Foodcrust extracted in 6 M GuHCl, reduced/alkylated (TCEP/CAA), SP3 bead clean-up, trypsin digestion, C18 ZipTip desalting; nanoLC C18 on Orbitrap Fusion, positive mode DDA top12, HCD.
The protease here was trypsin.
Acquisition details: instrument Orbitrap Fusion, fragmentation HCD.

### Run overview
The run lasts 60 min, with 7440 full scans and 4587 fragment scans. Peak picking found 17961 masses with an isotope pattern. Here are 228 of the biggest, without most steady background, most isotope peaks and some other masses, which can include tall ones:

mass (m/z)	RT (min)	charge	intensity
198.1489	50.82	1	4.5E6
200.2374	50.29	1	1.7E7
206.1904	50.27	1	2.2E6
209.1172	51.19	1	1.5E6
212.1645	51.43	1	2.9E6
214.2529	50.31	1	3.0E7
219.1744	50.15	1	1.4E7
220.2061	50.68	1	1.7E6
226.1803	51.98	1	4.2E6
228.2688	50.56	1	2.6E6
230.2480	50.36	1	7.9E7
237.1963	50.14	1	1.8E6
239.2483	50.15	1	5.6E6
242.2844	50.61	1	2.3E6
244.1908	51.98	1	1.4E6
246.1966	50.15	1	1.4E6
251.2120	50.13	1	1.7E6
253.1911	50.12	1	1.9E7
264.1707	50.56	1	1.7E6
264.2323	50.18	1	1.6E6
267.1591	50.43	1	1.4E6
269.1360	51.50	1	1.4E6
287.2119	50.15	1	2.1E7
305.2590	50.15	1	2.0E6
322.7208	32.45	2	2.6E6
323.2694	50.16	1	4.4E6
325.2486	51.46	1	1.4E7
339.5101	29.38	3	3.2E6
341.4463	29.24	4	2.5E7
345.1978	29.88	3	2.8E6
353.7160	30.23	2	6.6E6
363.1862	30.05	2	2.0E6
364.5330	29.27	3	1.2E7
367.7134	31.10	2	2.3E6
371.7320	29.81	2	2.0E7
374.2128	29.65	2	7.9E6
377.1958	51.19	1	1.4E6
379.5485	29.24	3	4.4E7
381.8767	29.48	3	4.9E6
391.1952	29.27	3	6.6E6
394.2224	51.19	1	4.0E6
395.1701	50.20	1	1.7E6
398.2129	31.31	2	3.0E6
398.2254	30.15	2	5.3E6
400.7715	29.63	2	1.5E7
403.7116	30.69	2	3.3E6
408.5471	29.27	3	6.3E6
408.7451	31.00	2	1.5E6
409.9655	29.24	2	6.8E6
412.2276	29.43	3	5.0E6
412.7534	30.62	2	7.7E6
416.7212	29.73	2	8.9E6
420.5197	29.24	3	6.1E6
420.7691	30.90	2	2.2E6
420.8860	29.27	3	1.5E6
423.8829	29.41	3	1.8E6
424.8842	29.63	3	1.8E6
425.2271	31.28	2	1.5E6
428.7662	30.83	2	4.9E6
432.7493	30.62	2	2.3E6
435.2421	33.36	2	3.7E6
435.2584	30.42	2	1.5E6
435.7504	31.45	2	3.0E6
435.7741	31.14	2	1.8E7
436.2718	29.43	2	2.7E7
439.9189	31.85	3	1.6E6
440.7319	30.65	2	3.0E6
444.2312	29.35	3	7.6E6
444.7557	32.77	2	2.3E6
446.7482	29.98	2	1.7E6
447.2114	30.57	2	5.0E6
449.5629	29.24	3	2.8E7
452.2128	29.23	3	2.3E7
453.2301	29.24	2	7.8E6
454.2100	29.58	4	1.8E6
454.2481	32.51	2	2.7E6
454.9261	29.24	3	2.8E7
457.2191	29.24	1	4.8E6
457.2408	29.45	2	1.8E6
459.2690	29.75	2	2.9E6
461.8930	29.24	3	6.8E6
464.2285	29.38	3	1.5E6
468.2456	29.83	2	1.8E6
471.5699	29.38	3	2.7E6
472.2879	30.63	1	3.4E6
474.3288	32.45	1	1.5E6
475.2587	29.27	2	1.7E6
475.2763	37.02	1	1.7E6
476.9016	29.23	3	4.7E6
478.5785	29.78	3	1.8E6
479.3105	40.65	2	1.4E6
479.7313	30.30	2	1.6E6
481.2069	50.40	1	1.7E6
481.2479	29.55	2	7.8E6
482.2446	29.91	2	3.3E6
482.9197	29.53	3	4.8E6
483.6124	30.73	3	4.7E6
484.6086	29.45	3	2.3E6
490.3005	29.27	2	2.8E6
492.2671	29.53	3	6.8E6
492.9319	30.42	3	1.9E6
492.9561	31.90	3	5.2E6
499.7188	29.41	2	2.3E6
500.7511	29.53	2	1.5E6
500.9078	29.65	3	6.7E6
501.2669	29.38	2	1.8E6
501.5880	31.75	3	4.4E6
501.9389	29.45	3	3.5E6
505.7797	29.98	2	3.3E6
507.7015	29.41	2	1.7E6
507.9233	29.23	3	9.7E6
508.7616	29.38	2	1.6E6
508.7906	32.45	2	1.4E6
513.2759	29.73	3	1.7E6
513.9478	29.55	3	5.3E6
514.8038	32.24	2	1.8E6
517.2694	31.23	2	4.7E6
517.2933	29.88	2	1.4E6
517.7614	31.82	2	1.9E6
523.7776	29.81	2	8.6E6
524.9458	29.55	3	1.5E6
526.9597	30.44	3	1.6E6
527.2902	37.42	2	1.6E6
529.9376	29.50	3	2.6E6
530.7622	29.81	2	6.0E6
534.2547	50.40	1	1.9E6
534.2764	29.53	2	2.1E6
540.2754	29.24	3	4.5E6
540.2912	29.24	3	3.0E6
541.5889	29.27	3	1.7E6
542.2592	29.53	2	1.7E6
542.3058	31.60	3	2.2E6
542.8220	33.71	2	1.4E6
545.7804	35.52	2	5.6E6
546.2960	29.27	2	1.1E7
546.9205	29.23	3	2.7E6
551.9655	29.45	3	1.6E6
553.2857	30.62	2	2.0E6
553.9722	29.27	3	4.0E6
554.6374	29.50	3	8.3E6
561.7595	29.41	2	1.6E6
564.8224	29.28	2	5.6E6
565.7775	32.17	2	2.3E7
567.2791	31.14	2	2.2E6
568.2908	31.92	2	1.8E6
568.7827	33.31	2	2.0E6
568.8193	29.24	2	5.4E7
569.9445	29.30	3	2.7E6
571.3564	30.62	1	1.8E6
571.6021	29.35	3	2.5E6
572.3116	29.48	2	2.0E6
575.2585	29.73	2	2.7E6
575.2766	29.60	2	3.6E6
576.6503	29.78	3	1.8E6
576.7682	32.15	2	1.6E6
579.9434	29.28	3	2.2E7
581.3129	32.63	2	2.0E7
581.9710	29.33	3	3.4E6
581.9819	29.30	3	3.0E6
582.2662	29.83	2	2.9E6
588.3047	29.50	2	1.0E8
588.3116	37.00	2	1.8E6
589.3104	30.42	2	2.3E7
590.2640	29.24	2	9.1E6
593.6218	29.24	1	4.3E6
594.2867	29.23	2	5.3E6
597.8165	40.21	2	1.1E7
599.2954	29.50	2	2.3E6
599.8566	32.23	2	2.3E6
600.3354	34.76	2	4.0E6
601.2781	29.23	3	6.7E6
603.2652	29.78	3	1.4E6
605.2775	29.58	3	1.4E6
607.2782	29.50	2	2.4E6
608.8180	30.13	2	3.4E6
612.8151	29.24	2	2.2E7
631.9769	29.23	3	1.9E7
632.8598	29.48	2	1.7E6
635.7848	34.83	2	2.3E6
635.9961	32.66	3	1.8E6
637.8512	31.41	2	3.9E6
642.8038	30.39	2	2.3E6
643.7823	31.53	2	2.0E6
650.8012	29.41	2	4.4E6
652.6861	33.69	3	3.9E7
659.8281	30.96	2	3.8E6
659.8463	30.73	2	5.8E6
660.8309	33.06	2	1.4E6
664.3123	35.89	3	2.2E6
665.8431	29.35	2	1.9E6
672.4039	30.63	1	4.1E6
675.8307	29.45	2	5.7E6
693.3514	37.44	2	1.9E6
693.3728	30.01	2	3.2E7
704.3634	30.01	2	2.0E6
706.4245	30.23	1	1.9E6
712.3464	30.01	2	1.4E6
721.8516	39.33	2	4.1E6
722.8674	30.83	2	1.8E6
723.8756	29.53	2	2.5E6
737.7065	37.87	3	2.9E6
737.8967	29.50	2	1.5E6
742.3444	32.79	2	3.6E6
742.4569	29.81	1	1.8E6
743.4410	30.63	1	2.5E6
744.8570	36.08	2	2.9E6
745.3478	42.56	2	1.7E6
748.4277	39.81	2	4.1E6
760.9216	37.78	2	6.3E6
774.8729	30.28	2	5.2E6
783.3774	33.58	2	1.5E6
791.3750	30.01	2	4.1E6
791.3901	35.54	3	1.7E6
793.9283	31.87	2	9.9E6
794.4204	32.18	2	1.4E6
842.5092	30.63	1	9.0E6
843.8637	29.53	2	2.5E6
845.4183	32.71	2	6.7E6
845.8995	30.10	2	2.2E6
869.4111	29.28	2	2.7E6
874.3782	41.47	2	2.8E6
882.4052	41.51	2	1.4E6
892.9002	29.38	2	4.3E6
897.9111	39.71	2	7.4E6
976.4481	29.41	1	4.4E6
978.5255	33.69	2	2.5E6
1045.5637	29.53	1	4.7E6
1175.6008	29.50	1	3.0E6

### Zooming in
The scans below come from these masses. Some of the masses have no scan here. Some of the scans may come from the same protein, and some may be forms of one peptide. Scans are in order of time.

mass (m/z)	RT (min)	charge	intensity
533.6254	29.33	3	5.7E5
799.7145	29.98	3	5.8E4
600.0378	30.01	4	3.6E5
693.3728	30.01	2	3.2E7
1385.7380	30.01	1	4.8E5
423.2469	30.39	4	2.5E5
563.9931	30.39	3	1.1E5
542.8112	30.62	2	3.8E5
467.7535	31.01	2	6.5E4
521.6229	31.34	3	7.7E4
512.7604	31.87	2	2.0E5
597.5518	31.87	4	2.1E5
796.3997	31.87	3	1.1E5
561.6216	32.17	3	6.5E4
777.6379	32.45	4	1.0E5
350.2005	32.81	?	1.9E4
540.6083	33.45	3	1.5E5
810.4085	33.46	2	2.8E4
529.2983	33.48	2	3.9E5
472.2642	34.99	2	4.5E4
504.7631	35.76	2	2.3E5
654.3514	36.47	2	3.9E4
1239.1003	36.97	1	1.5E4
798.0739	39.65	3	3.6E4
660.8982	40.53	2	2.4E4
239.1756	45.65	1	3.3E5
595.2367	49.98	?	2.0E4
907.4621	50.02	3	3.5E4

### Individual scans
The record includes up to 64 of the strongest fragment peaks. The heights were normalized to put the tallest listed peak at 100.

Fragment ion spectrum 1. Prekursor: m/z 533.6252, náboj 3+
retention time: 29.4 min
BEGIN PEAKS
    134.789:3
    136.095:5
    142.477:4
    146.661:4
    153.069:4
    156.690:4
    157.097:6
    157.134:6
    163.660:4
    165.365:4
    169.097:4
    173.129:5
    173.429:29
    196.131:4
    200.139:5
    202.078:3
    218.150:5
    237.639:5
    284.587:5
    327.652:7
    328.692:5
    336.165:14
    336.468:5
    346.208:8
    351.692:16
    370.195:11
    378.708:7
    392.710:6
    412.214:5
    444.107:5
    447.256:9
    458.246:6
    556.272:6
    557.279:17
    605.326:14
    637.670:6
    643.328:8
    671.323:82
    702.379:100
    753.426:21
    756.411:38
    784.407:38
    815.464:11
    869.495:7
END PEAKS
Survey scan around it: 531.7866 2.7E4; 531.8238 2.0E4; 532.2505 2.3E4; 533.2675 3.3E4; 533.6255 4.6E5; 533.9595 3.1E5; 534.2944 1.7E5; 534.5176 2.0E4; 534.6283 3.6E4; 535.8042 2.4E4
First choice: GRGASQNIIPASTGAAK, probability 0.99
Protein: Glyceraldehyde-3-phosphate dehydrogenase (gapdh, Q2A665, Salmo salar)
Ion assignments: {"218.150": "y2 +AK", "346.208": "y4 +GA", "447.256": "y5 +T", "605.326": "y7 +AS", "702.379": "y8 +P", "351.692": "y8^2+", "815.464": "y9 +I", "557.279": "b6", "671.323": "b7 +N", "336.165": "b7^2+", "784.407": "b8 +I", "392.710": "b8^2+", "200.139": "y2-H2O", "327.652": "b7-NH3^2+", "643.328": "a7", "756.411": "a8", "169.097": "int(PA)"}

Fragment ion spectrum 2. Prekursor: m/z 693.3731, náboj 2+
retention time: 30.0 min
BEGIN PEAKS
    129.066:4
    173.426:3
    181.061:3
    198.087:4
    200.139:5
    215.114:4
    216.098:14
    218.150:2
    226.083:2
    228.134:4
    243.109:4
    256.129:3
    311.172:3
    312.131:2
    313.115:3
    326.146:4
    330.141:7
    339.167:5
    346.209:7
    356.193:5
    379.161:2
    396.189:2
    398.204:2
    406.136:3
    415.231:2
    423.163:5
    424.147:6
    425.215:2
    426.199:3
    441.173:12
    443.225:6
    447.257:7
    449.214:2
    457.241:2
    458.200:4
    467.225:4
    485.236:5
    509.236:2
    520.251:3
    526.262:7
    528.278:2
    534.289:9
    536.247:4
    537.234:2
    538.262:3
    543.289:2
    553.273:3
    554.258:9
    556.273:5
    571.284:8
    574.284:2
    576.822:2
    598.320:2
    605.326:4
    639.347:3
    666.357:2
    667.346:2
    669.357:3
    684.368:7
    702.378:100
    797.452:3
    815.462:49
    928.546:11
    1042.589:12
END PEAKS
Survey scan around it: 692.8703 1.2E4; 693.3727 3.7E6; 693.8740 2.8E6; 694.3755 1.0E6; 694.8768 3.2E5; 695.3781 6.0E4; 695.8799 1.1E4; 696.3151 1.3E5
Relative to scan 1, this peptide measures about 213.12 Da lighter. The peaks in common include scan 1's y2, y4, y5, y7, y8 and y9. Moved by the same mass: scan 1's b7 to 458.200 (b5 here), b8 to 571.284 (b6 here).
First choice: GASQNIIPASTGAAK, probability 0.99
Protein: Glyceraldehyde-3-phosphate dehydrogenase (gapdh, Q2A665, Salmo salar)
Ion assignments: {"218.150": "y2 +AK", "346.209": "y4 +GA", "447.257": "y5 +T", "534.289": "y6 +S", "605.326": "y7 +A", "702.378": "y8 +P", "815.462": "y9 +I", "928.546": "y10 +I", "1042.589": "y11 +N", "129.066": "b2 +GA", "216.098": "b3 +S", "458.200": "b5 +QN", "571.284": "b6 +I", "684.368": "b7 +I", "200.139": "y2-H2O", "797.452": "y9-H2O", "576.822": "y12-H2O^2+", "198.087": "b3-H2O", "326.146": "b4-H2O", "441.173": "b5-NH3", "553.273": "b6-H2O", "554.258": "b6-NH3", "666.357": "b7-H2O", "667.346": "b7-NH3", "543.289": "a6", "215.114": "int(QN-CO)", "228.134": "int(NI)", "243.109": "int(QN)", "256.129": "int(PAS)", "312.131": "int(SQN-H2O)", "330.141": "int(SQN)", "356.193": "int(QNI)", "443.225": "int(SQNI)", "485.236": "int(PASTGA)"}

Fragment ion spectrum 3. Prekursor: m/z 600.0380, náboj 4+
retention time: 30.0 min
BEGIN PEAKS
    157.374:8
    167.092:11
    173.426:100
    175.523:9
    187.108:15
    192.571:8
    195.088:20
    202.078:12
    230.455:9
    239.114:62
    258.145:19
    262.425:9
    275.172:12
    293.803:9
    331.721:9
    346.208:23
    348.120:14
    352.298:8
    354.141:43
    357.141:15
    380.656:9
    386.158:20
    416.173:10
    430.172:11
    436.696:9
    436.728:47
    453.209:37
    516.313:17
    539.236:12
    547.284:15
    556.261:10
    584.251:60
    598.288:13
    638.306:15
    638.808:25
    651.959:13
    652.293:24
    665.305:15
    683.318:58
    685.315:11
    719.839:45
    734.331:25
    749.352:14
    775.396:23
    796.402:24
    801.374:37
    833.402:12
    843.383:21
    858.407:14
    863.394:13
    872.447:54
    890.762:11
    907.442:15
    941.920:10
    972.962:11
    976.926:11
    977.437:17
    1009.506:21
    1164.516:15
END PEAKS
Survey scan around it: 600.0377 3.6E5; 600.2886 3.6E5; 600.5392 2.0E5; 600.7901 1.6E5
First choice: THDVMVLYYHEHPGSDAVAQK, probability 0.99
Protein: Calsequestrin (LOC100196652, B5DG06, Salmo salar)
Ion assignments: {"275.172": "y2 +QK", "346.208": "y3 +A", "516.313": "y5 +AV", "775.396": "y8 +GSD", "872.447": "y9 +P", "436.728": "y9^2+", "1009.506": "y10 +H", "638.306": "y12^2+ +HE", "719.839": "y13^2+ +Y", "801.374": "y14^2+ +Y", "907.442": "y16^2+ +VL", "972.962": "y17^2+ +M", "239.114": "b2 +TH", "354.141": "b3 +D", "453.209": "b4 +V", "584.251": "b5 +M", "683.318": "b6 +V", "796.402": "b7 +L", "976.926": "b17^2+", "258.145": "y2-NH3", "665.305": "b6-H2O", "357.141": "int(PGSD)", "430.172": "int(YHE)"}

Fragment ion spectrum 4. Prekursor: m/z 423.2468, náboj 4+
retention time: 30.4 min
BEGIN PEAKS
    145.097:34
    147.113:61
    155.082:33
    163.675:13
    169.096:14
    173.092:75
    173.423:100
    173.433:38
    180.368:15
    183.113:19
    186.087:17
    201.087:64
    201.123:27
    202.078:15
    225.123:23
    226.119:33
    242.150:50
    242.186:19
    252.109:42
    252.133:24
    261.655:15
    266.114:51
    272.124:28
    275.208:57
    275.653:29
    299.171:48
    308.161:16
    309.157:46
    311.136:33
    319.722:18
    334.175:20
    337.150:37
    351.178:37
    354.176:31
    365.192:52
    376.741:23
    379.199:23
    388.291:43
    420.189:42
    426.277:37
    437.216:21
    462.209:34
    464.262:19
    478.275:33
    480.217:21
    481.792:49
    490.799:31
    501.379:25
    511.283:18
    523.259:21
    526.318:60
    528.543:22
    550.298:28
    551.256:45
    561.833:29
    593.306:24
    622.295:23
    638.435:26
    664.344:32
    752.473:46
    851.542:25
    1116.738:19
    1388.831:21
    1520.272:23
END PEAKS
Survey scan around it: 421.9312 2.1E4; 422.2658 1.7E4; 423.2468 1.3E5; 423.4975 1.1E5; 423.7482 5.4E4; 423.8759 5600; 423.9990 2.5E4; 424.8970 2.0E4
First choice: LQGPATAAEVNHILKK, probability 0.99
Protein: Glycerol-3-phosphate dehydrogenase [NAD(+)] (LOC100136539, Q98SJ9, Salmo salar)
Ion assignments: {"147.113": "y1 +K", "275.208": "y2 +K", "388.291": "y3 +L", "501.379": "y4 +I", "638.435": "y5 +H", "319.722": "y5^2+", "752.473": "y6 +N", "376.741": "y6^2+", "851.542": "y7 +V", "426.277": "y7^2+", "490.799": "y8^2+ +E", "526.318": "y9^2+ +A", "561.833": "y10^2+ +A", "242.150": "b2 +LQ", "299.171": "b3 +G", "481.792": "y8-H2O^2+", "225.123": "b2-NH3", "379.199": "b4-NH3", "550.298": "b6-H2O", "226.119": "int(GPA)", "272.124": "int(AAE)", "351.178": "int(VNH)", "354.176": "int(QGPA)", "365.192": "int(NHI)", "464.262": "int(VNHI)", "478.275": "int(NHIL)", "480.217": "int(EVNH)"}

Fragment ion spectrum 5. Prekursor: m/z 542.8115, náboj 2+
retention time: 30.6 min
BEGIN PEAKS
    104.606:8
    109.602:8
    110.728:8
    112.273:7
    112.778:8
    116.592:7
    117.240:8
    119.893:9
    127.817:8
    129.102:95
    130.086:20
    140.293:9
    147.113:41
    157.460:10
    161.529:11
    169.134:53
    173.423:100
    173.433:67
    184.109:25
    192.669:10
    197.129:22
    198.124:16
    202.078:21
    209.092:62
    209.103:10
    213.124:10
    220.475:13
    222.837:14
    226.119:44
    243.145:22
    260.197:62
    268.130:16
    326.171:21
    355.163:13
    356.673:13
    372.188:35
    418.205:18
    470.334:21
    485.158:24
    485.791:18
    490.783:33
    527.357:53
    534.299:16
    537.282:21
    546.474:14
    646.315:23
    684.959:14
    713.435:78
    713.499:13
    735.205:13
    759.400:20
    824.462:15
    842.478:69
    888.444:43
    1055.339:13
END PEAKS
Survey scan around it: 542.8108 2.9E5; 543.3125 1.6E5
First choice: NKEWGPILK, probability 0.99
Protein: Glycerol-3-phosphate dehydrogenase [NAD(+)] (LOC100136539, Q98SJ9, Salmo salar)
Ion assignments: {"147.113": "y1 +K", "260.197": "y2 +L", "470.334": "y4 +PI", "527.357": "y5 +G", "713.435": "y6 +W", "842.478": "y7 +E", "485.791": "y8^2+ +K", "243.145": "b2 +NK", "372.188": "b3 +E", "356.673": "b6^2+ +WGP", "129.102": "y1-H2O", "130.086": "y1-NH3", "824.462": "y7-H2O", "226.119": "b2-NH3", "355.163": "b3-NH3", "534.299": "parent-NH3^2+"}

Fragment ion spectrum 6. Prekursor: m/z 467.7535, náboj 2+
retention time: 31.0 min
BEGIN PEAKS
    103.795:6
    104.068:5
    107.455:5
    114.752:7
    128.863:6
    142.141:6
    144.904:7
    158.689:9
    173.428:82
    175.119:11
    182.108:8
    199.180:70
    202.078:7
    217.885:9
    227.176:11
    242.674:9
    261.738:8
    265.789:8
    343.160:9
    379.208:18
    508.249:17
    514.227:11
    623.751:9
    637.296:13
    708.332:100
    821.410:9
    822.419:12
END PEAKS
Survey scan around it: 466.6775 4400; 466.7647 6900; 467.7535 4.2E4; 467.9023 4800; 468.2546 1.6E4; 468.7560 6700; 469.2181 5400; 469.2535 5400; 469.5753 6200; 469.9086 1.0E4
First choice: IIAEEGFR, probability 0.99
Protein: Calcium-binding mitochondrial carrier protein Aralar1 (LOC106581769, A0A1S3NW82, Salmo salar)
Ion assignments: {"175.119": "y1 +R", "379.208": "y3 +GF", "508.249": "y4 +E", "637.296": "y5 +E", "708.332": "y6 +A", "821.410": "y7 +I", "227.176": "b2 +II", "199.180": "a2"}

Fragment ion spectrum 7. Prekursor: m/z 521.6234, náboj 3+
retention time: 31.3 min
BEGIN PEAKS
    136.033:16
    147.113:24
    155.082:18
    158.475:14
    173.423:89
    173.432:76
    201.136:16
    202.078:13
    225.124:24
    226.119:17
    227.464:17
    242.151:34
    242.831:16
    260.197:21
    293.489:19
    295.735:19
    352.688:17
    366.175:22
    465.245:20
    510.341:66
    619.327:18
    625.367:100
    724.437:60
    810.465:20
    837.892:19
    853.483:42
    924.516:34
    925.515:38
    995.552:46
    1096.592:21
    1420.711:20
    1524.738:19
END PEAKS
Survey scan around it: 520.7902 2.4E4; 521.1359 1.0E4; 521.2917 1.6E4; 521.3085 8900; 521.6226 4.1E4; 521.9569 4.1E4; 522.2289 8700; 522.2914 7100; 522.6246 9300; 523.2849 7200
Compared with scan 4, the neutral mass is about 127.11 Da lighter. Shared peaks include scan 4's b2 and y1. Moved by the same mass: scan 4's y6 to 625.367 (y5 here), y7 to 724.437 (y6 here).
First choice: LQGPATAAEVN(deam)HILK, probability 0.99
Protein: Glycerol-3-phosphate dehydrogenase [NAD(+)] (LOC100136539, Q98SJ9, Salmo salar)
Ion assignments: {"147.113": "y1 +K", "260.197": "y2 +L", "510.341": "y4 +HI", "625.367": "y5 +N(deam)", "724.437": "y6 +V", "853.483": "y7 +E", "924.516": "y8 +A", "995.552": "y9 +A", "1096.592": "y10 +T", "242.151": "b2 +LQ", "225.124": "b2-NH3", "155.082": "int(GP)", "226.119": "int(GPA)", "366.175": "int(N(deam)HI)", "465.245": "int(VN(deam)HI)", "925.515": "y8 isotope"}

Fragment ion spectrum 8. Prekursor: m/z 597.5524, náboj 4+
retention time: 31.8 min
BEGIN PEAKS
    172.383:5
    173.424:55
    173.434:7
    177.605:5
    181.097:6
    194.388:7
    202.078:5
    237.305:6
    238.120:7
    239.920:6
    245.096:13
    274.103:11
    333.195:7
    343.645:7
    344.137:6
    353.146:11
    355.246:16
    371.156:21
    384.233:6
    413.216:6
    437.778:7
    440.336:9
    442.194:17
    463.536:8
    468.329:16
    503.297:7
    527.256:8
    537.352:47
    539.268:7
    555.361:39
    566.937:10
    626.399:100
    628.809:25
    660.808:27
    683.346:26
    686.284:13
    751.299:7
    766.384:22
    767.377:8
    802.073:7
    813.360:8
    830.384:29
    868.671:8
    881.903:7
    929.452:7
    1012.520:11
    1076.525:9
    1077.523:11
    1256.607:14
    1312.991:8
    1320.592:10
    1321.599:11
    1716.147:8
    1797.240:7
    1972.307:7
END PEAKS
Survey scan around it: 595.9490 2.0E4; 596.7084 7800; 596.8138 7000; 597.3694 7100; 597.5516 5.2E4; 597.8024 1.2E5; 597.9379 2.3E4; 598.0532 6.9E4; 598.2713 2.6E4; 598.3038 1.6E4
First choice: RVVISAPSADAPM(ox)FVM(ox)GVNHEK, probability 0.99
Protein: Glyceraldehyde-3-phosphate dehydrogenase (gapdh, Q2A665, Salmo salar)
Ion assignments: {"413.216": "y3 +HEK", "527.256": "y4 +N", "683.346": "y6 +GV", "830.384": "y7 +M(ox)", "929.452": "y8 +V", "1076.525": "y9 +F", "660.808": "y11^2+ +PM(ox)", "355.246": "b3 +RVV", "468.329": "b4 +I", "555.361": "b5 +S", "626.399": "b6 +A", "766.384": "y7-CH4SO", "813.360": "y7-NH3", "1012.520": "y9-CH4SO", "1256.607": "y11-CH4SO", "628.809": "y11-CH4SO^2+", "537.352": "b5-H2O", "440.336": "a4", "245.096": "int(PM(ox))", "274.103": "int(SAD)", "371.156": "int(PSAD)", "442.194": "int(PSADA)", "1077.523": "y9 isotope"}

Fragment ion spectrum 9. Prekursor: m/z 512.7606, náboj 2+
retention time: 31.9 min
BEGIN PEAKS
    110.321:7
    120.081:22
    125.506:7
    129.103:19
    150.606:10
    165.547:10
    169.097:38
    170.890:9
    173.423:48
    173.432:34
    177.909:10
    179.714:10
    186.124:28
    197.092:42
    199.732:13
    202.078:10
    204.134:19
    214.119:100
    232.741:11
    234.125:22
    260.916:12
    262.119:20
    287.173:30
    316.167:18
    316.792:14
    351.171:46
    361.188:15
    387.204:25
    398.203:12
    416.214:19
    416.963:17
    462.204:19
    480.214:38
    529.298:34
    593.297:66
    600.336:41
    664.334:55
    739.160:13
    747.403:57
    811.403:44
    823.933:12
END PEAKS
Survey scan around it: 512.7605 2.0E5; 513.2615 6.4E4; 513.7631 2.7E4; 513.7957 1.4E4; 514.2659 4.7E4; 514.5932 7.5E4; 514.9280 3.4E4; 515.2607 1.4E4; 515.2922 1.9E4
First choice: VNFALEM(ox)GK, probability 0.99
Protein: Pyruvate kinase (pk, B5DGU1, Salmo salar)
Ion assignments: {"204.134": "y2 +GK", "351.171": "y3 +M(ox)", "480.214": "y4 +E", "593.297": "y5 +L", "664.334": "y6 +A", "811.403": "y7 +F", "214.119": "b2 +VN", "361.188": "b3 +F", "129.103": "y1-H2O", "287.173": "y3-CH4SO", "416.214": "y4-CH4SO", "462.204": "y4-H2O", "529.298": "y5-CH4SO", "600.336": "y6-CH4SO", "747.403": "y7-CH4SO", "197.092": "b2-NH3", "186.124": "a2", "234.125": "int(NF-CO)", "262.119": "int(NF)", "120.081": "immonium F"}

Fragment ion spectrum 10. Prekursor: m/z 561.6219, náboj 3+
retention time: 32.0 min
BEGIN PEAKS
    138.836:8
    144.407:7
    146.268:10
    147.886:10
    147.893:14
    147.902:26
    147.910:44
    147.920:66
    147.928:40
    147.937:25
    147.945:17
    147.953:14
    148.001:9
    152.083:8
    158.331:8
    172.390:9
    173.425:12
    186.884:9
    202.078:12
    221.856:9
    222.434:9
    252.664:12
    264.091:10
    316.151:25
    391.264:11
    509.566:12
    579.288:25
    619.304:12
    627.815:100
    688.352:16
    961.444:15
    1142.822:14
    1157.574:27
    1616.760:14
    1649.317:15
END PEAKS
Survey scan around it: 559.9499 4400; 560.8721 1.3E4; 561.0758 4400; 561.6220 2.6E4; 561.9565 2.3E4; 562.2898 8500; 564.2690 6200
First choice: ISDLPPVSADHVGGYR, probability 0.90
Protein: Calcium-binding mitochondrial carrier protein Aralar1 (LOC106581769, A0A1S3NW82, Salmo salar)
Ion assignments: {"688.352": "y6", "961.444": "y9 +SAD", "1157.574": "y11 +PV", "579.288": "y11^2+", "627.815": "y12^2+ +P", "316.151": "b3 +ISD", "619.304": "y12-NH3^2+"}

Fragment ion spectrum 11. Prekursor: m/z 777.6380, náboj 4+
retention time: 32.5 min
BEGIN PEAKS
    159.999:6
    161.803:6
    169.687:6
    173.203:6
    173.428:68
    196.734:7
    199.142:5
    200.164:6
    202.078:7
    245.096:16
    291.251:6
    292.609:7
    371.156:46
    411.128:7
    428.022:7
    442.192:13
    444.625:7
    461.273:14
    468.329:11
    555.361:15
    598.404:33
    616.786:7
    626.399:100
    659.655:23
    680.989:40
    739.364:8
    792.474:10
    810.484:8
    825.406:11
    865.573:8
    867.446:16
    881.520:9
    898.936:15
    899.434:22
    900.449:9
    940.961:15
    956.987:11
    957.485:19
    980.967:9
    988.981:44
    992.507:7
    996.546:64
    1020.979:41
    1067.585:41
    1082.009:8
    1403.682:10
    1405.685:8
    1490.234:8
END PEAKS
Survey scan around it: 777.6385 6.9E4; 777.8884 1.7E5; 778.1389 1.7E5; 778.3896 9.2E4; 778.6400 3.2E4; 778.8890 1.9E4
Compared with scan 8, this peptide measures about 720.34 Da heavier. Recurring here: that scan's b4, b5 and b6. Shifted by that mass, divided by the ion's charge: scan 8's y6 to 1403.682 (y12 here), y11^2+ to 1020.979 (y17^2+ here).
First choice: RVVISAPSADAPM(ox)FVM(ox)GVNHEKYDNSLK, probability 0.90
Protein: Glyceraldehyde-3-phosphate dehydrogenase (gapdh, Q2A665, Salmo salar)
Ion assignments: {"461.273": "y4", "739.364": "y6 +YD", "1403.682": "y12", "825.406": "y14^2+ +VM(ox)", "898.936": "y15^2+ +F", "1020.979": "y17^2+ +PM(ox)", "680.989": "y17^3+", "468.329": "b4", "555.361": "b5 +S", "626.399": "b6 +A", "810.484": "b8 +PS", "881.520": "b9 +A", "996.546": "b10 +D", "1067.585": "b11 +A", "988.981": "y17-CH4SO^2+", "792.474": "b8-H2O", "598.404": "a6", "199.142": "int(VV)", "245.096": "int(PM(ox))", "371.156": "int(PSAD)", "442.192": "int(PSADA)", "899.434": "y15^2+ isotope"}

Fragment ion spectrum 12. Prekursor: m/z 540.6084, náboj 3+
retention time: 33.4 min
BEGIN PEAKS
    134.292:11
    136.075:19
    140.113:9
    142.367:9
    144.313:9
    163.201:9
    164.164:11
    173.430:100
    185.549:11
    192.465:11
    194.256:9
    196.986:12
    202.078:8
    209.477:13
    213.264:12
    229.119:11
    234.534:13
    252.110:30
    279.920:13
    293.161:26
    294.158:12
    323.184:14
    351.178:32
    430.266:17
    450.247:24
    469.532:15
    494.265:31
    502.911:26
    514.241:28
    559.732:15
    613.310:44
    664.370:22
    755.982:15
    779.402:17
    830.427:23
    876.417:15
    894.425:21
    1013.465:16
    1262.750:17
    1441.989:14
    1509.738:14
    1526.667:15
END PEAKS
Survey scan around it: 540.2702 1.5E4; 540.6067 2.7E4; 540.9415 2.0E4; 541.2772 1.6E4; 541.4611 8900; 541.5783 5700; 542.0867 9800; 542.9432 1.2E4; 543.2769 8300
First choice: VGGHVYIDDGLM(ox)SLK, probability 0.99
Protein: Pyruvate kinase (pk, B5DGU1, Salmo salar)
Ion assignments: {"494.265": "y4", "664.370": "y6 +GL", "779.402": "y7 +D", "894.425": "y8 +D", "351.178": "b4", "450.247": "b5 +V", "613.310": "b6 +Y", "1013.465": "b10", "430.266": "y4-CH4SO", "830.427": "y8-CH4SO", "876.417": "y8-H2O", "323.184": "a4", "252.110": "int(GGH)", "294.158": "int(GHV)", "136.075": "immonium Y"}

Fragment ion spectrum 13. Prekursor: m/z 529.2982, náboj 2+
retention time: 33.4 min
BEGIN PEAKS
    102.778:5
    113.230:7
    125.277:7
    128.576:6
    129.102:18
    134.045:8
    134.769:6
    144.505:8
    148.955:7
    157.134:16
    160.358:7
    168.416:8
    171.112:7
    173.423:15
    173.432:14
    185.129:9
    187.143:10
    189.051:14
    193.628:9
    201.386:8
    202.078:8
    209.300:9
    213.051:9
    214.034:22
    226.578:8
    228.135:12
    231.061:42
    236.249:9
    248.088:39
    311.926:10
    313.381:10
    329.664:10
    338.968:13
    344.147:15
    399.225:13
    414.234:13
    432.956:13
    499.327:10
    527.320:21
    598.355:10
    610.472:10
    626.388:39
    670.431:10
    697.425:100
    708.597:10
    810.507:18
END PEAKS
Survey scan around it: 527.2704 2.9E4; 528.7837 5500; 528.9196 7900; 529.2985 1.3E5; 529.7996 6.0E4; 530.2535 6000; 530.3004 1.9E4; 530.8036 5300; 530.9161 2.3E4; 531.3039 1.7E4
First choice: KGVEIVAIND, probability 0.99
Protein: Glyceraldehyde-3-phosphate dehydrogenase (gapdh, Q2A665, Salmo salar)
Ion assignments: {"134.045": "y1 +D", "248.088": "y2 +N", "414.234": "b4", "527.320": "b5 +I", "626.388": "b6 +V", "697.425": "b7 +A", "810.507": "b8 +I", "231.061": "y2-NH3", "344.147": "y3-NH3", "499.327": "a5", "157.134": "int(AI-CO)", "171.112": "int(VA)", "185.129": "int(AI)", "228.135": "int(IN)", "399.225": "int(GVEI)"}

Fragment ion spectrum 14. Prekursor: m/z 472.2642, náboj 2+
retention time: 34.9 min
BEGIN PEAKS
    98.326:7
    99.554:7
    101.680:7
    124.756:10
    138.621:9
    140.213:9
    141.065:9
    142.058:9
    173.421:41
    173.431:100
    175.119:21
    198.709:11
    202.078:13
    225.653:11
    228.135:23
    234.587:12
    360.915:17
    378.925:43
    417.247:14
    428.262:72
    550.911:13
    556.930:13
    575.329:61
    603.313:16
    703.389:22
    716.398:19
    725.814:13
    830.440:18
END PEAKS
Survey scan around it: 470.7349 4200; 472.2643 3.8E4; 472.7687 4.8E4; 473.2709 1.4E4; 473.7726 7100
First choice: LNLADIER, probability 0.99
Protein: Calcium-binding mitochondrial carrier protein Aralar1 (LOC106581769, A0A1S3NW82, Salmo salar)
Ion assignments: {"175.119": "y1 +R", "417.247": "y3 +IE", "603.313": "y5 +AD", "716.398": "y6 +L", "830.440": "y7 +N", "228.135": "b2 +LN"}

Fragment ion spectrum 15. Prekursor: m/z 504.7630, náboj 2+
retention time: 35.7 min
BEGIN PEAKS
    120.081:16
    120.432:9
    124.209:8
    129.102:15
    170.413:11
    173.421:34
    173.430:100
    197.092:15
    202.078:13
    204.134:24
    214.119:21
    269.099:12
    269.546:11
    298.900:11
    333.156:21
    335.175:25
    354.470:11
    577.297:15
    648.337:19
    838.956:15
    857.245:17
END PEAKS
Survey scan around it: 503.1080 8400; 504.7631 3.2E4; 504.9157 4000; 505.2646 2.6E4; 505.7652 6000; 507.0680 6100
Compared with scan 9, the neutral mass is about 16.00 Da lighter. Recurring here: scan 9's b2 and y2. Moved by the same mass: that scan's y3 to 335.175, y5 to 577.297, y6 to 648.337.
First choice: VNFALEMGK, probability 0.99
Protein: Pyruvate kinase (pk, B5DGU1, Salmo salar)
Ion assignments: {"204.134": "y2 +GK", "335.175": "y3 +M", "577.297": "y5 +LE", "648.337": "y6 +A", "214.119": "b2 +VN", "129.102": "y1-H2O", "197.092": "b2-NH3", "333.156": "int(NFA)", "120.081": "immonium F"}

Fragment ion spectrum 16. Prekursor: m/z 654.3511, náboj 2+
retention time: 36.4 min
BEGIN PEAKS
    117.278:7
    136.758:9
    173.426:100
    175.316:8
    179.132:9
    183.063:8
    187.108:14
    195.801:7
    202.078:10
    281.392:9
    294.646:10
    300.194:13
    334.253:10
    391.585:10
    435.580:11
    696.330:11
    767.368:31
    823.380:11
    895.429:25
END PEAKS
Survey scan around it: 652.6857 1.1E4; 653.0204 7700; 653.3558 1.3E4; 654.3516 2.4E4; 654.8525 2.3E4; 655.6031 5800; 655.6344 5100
First choice: SVLLQAAESAYR, probability 0.90
Protein: Calcium-binding mitochondrial carrier protein Aralar1 (LOC106581769, A0A1S3NW82, Salmo salar)
Ion assignments: {"696.330": "y6", "767.368": "y7 +A", "895.429": "y8 +Q", "187.108": "b2 +SV", "300.194": "b3 +L"}

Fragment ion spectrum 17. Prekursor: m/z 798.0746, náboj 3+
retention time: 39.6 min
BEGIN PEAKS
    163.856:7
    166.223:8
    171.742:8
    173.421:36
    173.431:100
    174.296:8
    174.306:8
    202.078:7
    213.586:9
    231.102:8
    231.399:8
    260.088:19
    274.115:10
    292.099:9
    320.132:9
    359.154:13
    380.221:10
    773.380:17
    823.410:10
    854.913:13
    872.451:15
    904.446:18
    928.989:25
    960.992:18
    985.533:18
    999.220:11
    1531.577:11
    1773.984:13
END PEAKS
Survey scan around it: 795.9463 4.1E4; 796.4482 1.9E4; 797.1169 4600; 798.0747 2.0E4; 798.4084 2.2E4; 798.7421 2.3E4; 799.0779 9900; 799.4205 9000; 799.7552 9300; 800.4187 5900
First choice: SGDVIIVVTGWRPGPGYTNTM(ox)R, probability 0.55
Protein: Pyruvate kinase (pk, B5DGU1, Salmo salar), if the peptide is right
Ion assignments: {"854.913": "y15^2+", "904.446": "y16^2+ +V", "960.992": "y17^2+ +I", "260.088": "b3 +SGD", "359.154": "b4 +V", "872.451": "y16-CH4SO^2+", "928.989": "y17-CH4SO^2+"}

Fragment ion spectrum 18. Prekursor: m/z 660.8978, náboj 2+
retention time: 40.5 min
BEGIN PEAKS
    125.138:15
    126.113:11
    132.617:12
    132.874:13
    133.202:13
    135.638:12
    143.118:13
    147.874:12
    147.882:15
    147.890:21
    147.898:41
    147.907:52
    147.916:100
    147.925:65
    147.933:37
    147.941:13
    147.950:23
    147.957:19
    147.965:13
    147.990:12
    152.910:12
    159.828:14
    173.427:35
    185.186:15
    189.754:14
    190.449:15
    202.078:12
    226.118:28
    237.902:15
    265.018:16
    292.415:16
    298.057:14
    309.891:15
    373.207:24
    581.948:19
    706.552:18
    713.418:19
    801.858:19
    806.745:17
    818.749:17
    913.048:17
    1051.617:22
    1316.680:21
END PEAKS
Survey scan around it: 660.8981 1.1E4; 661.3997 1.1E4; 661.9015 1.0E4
First choice: GLVPQLIGVAPEK, probability 0.90
Protein: Calcium-binding mitochondrial carrier protein Aralar1 (LOC106581769, A0A1S3NW82, Salmo salar)
Ion assignments: {"373.207": "y3 +PEK", "713.418": "y7", "1051.617": "y10 +PQL", "143.118": "a2"}

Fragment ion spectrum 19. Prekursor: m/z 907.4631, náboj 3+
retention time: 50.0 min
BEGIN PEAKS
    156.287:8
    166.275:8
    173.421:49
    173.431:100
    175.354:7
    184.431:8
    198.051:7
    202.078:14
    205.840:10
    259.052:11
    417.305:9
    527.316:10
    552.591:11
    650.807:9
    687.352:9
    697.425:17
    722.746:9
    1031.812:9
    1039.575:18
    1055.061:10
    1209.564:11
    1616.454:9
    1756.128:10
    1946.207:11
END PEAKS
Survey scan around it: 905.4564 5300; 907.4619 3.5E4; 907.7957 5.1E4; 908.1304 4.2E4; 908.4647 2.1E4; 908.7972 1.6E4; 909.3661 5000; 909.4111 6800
First choice: KGVEIVAINDPFIDLDYMVYMFK, probability 0.60
Protein: Glyceraldehyde-3-phosphate dehydrogenase (gapdh, Q2A665, Salmo salar), if the peptide is right
Ion assignments: {"687.352": "y5", "1209.564": "y9", "527.316": "b5", "697.425": "b7 +VA", "1039.575": "b10 +IND"}

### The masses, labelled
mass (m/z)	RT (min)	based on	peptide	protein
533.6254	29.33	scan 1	GRGASQNIIPASTGAAK	gapdh
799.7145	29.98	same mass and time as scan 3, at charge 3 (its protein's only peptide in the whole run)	THDVMVLYYHEHPGSDAVAQK	Calsequestrin (B5DG06) (rests on one peptide)
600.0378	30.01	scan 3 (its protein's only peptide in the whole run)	THDVMVLYYHEHPGSDAVAQK	Calsequestrin (B5DG06) (rests on one peptide)
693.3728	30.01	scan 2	GASQNIIPASTGAAK	gapdh
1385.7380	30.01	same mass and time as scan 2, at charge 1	GASQNIIPASTGAAK	gapdh
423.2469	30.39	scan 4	LQGPATAAEVNHILKK	Glycerol-3-phosphate dehydrogenase [NAD(+)] (Q98SJ9)
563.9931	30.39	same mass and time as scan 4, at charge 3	LQGPATAAEVNHILKK	Glycerol-3-phosphate dehydrogenase [NAD(+)] (Q98SJ9)
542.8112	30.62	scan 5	NKEWGPILK	Glycerol-3-phosphate dehydrogenase [NAD(+)] (Q98SJ9)
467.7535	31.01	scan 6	IIAEEGFR	Calcium-binding mitochondrial carrier protein Aralar1 (A0A1S3NW82)
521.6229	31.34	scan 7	LQGPATAAEVN(deam)HILK	Glycerol-3-phosphate dehydrogenase [NAD(+)] (Q98SJ9)
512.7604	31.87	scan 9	VNFALEM(ox)GK	Pyruvate kinase (B5DGU1)
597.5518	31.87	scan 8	RVVISAPSADAPM(ox)FVM(ox)GVNHEK	gapdh
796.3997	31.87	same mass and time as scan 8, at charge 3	RVVISAPSADAPM(ox)FVM(ox)GVNHEK	gapdh
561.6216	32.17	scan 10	ISDLPPVSADHVGGYR	Calcium-binding mitochondrial carrier protein Aralar1 (A0A1S3NW82)
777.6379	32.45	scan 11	RVVISAPSADAPM(ox)FVM(ox)GVNHEKYDNSLK	gapdh
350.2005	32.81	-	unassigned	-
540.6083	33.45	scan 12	VGGHVYIDDGLM(ox)SLK	Pyruvate kinase (B5DGU1)
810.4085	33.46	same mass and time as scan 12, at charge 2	VGGHVYIDDGLM(ox)SLK	Pyruvate kinase (B5DGU1)
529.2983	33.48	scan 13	KGVEIVAIND	gapdh
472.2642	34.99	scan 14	LNLADIER	Calcium-binding mitochondrial carrier protein Aralar1 (A0A1S3NW82)
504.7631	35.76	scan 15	VNFALEMGK	Pyruvate kinase (B5DGU1)
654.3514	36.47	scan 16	SVLLQAAESAYR	Calcium-binding mitochondrial carrier protein Aralar1 (A0A1S3NW82)
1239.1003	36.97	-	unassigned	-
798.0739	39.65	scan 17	SGDVIIVVTGWRPGPGYTNTM(ox)R (uncertain)	Pyruvate kinase (B5DGU1), if the peptide is right
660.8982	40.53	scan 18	GLVPQLIGVAPEK	Calcium-binding mitochondrial carrier protein Aralar1 (A0A1S3NW82)
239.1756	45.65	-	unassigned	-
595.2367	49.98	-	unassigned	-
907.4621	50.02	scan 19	KGVEIVAINDPFIDLDYMVYMFK (uncertain)	gapdh, if the peptide is right

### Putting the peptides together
- Scans 1, 2, 8, 11 and 13: 5 peptides of Glyceraldehyde-3-phosphate dehydrogenase (gapdh, Q2A665, Salmo salar). These scans cover residues 25-34, 117-144 and 198-214 of its 334 residues. Scan 19 may belong here too.
- Scans 4, 5 and 7: 3 peptides of Glycerol-3-phosphate dehydrogenase [NAD(+)] (LOC100136539, Q98SJ9, Salmo salar). These scans cover residues 170-178 and 298-313 of its 350 residues.
- Scans 6, 10, 14, 16 and 18: 5 peptides of Calcium-binding mitochondrial carrier protein Aralar1 (LOC106581769, A0A1S3NW82, Salmo salar). These scans cover residues 284-291, 319-330, 392-404, 568-575 and 626-641 of its 683 residues.
- Scans 9, 12 and 15: 2 peptides of Pyruvate kinase (pk, B5DGU1, Salmo salar). These scans cover residues 169-183 and 489-497 of its 530 residues. Scan 17 may belong here too.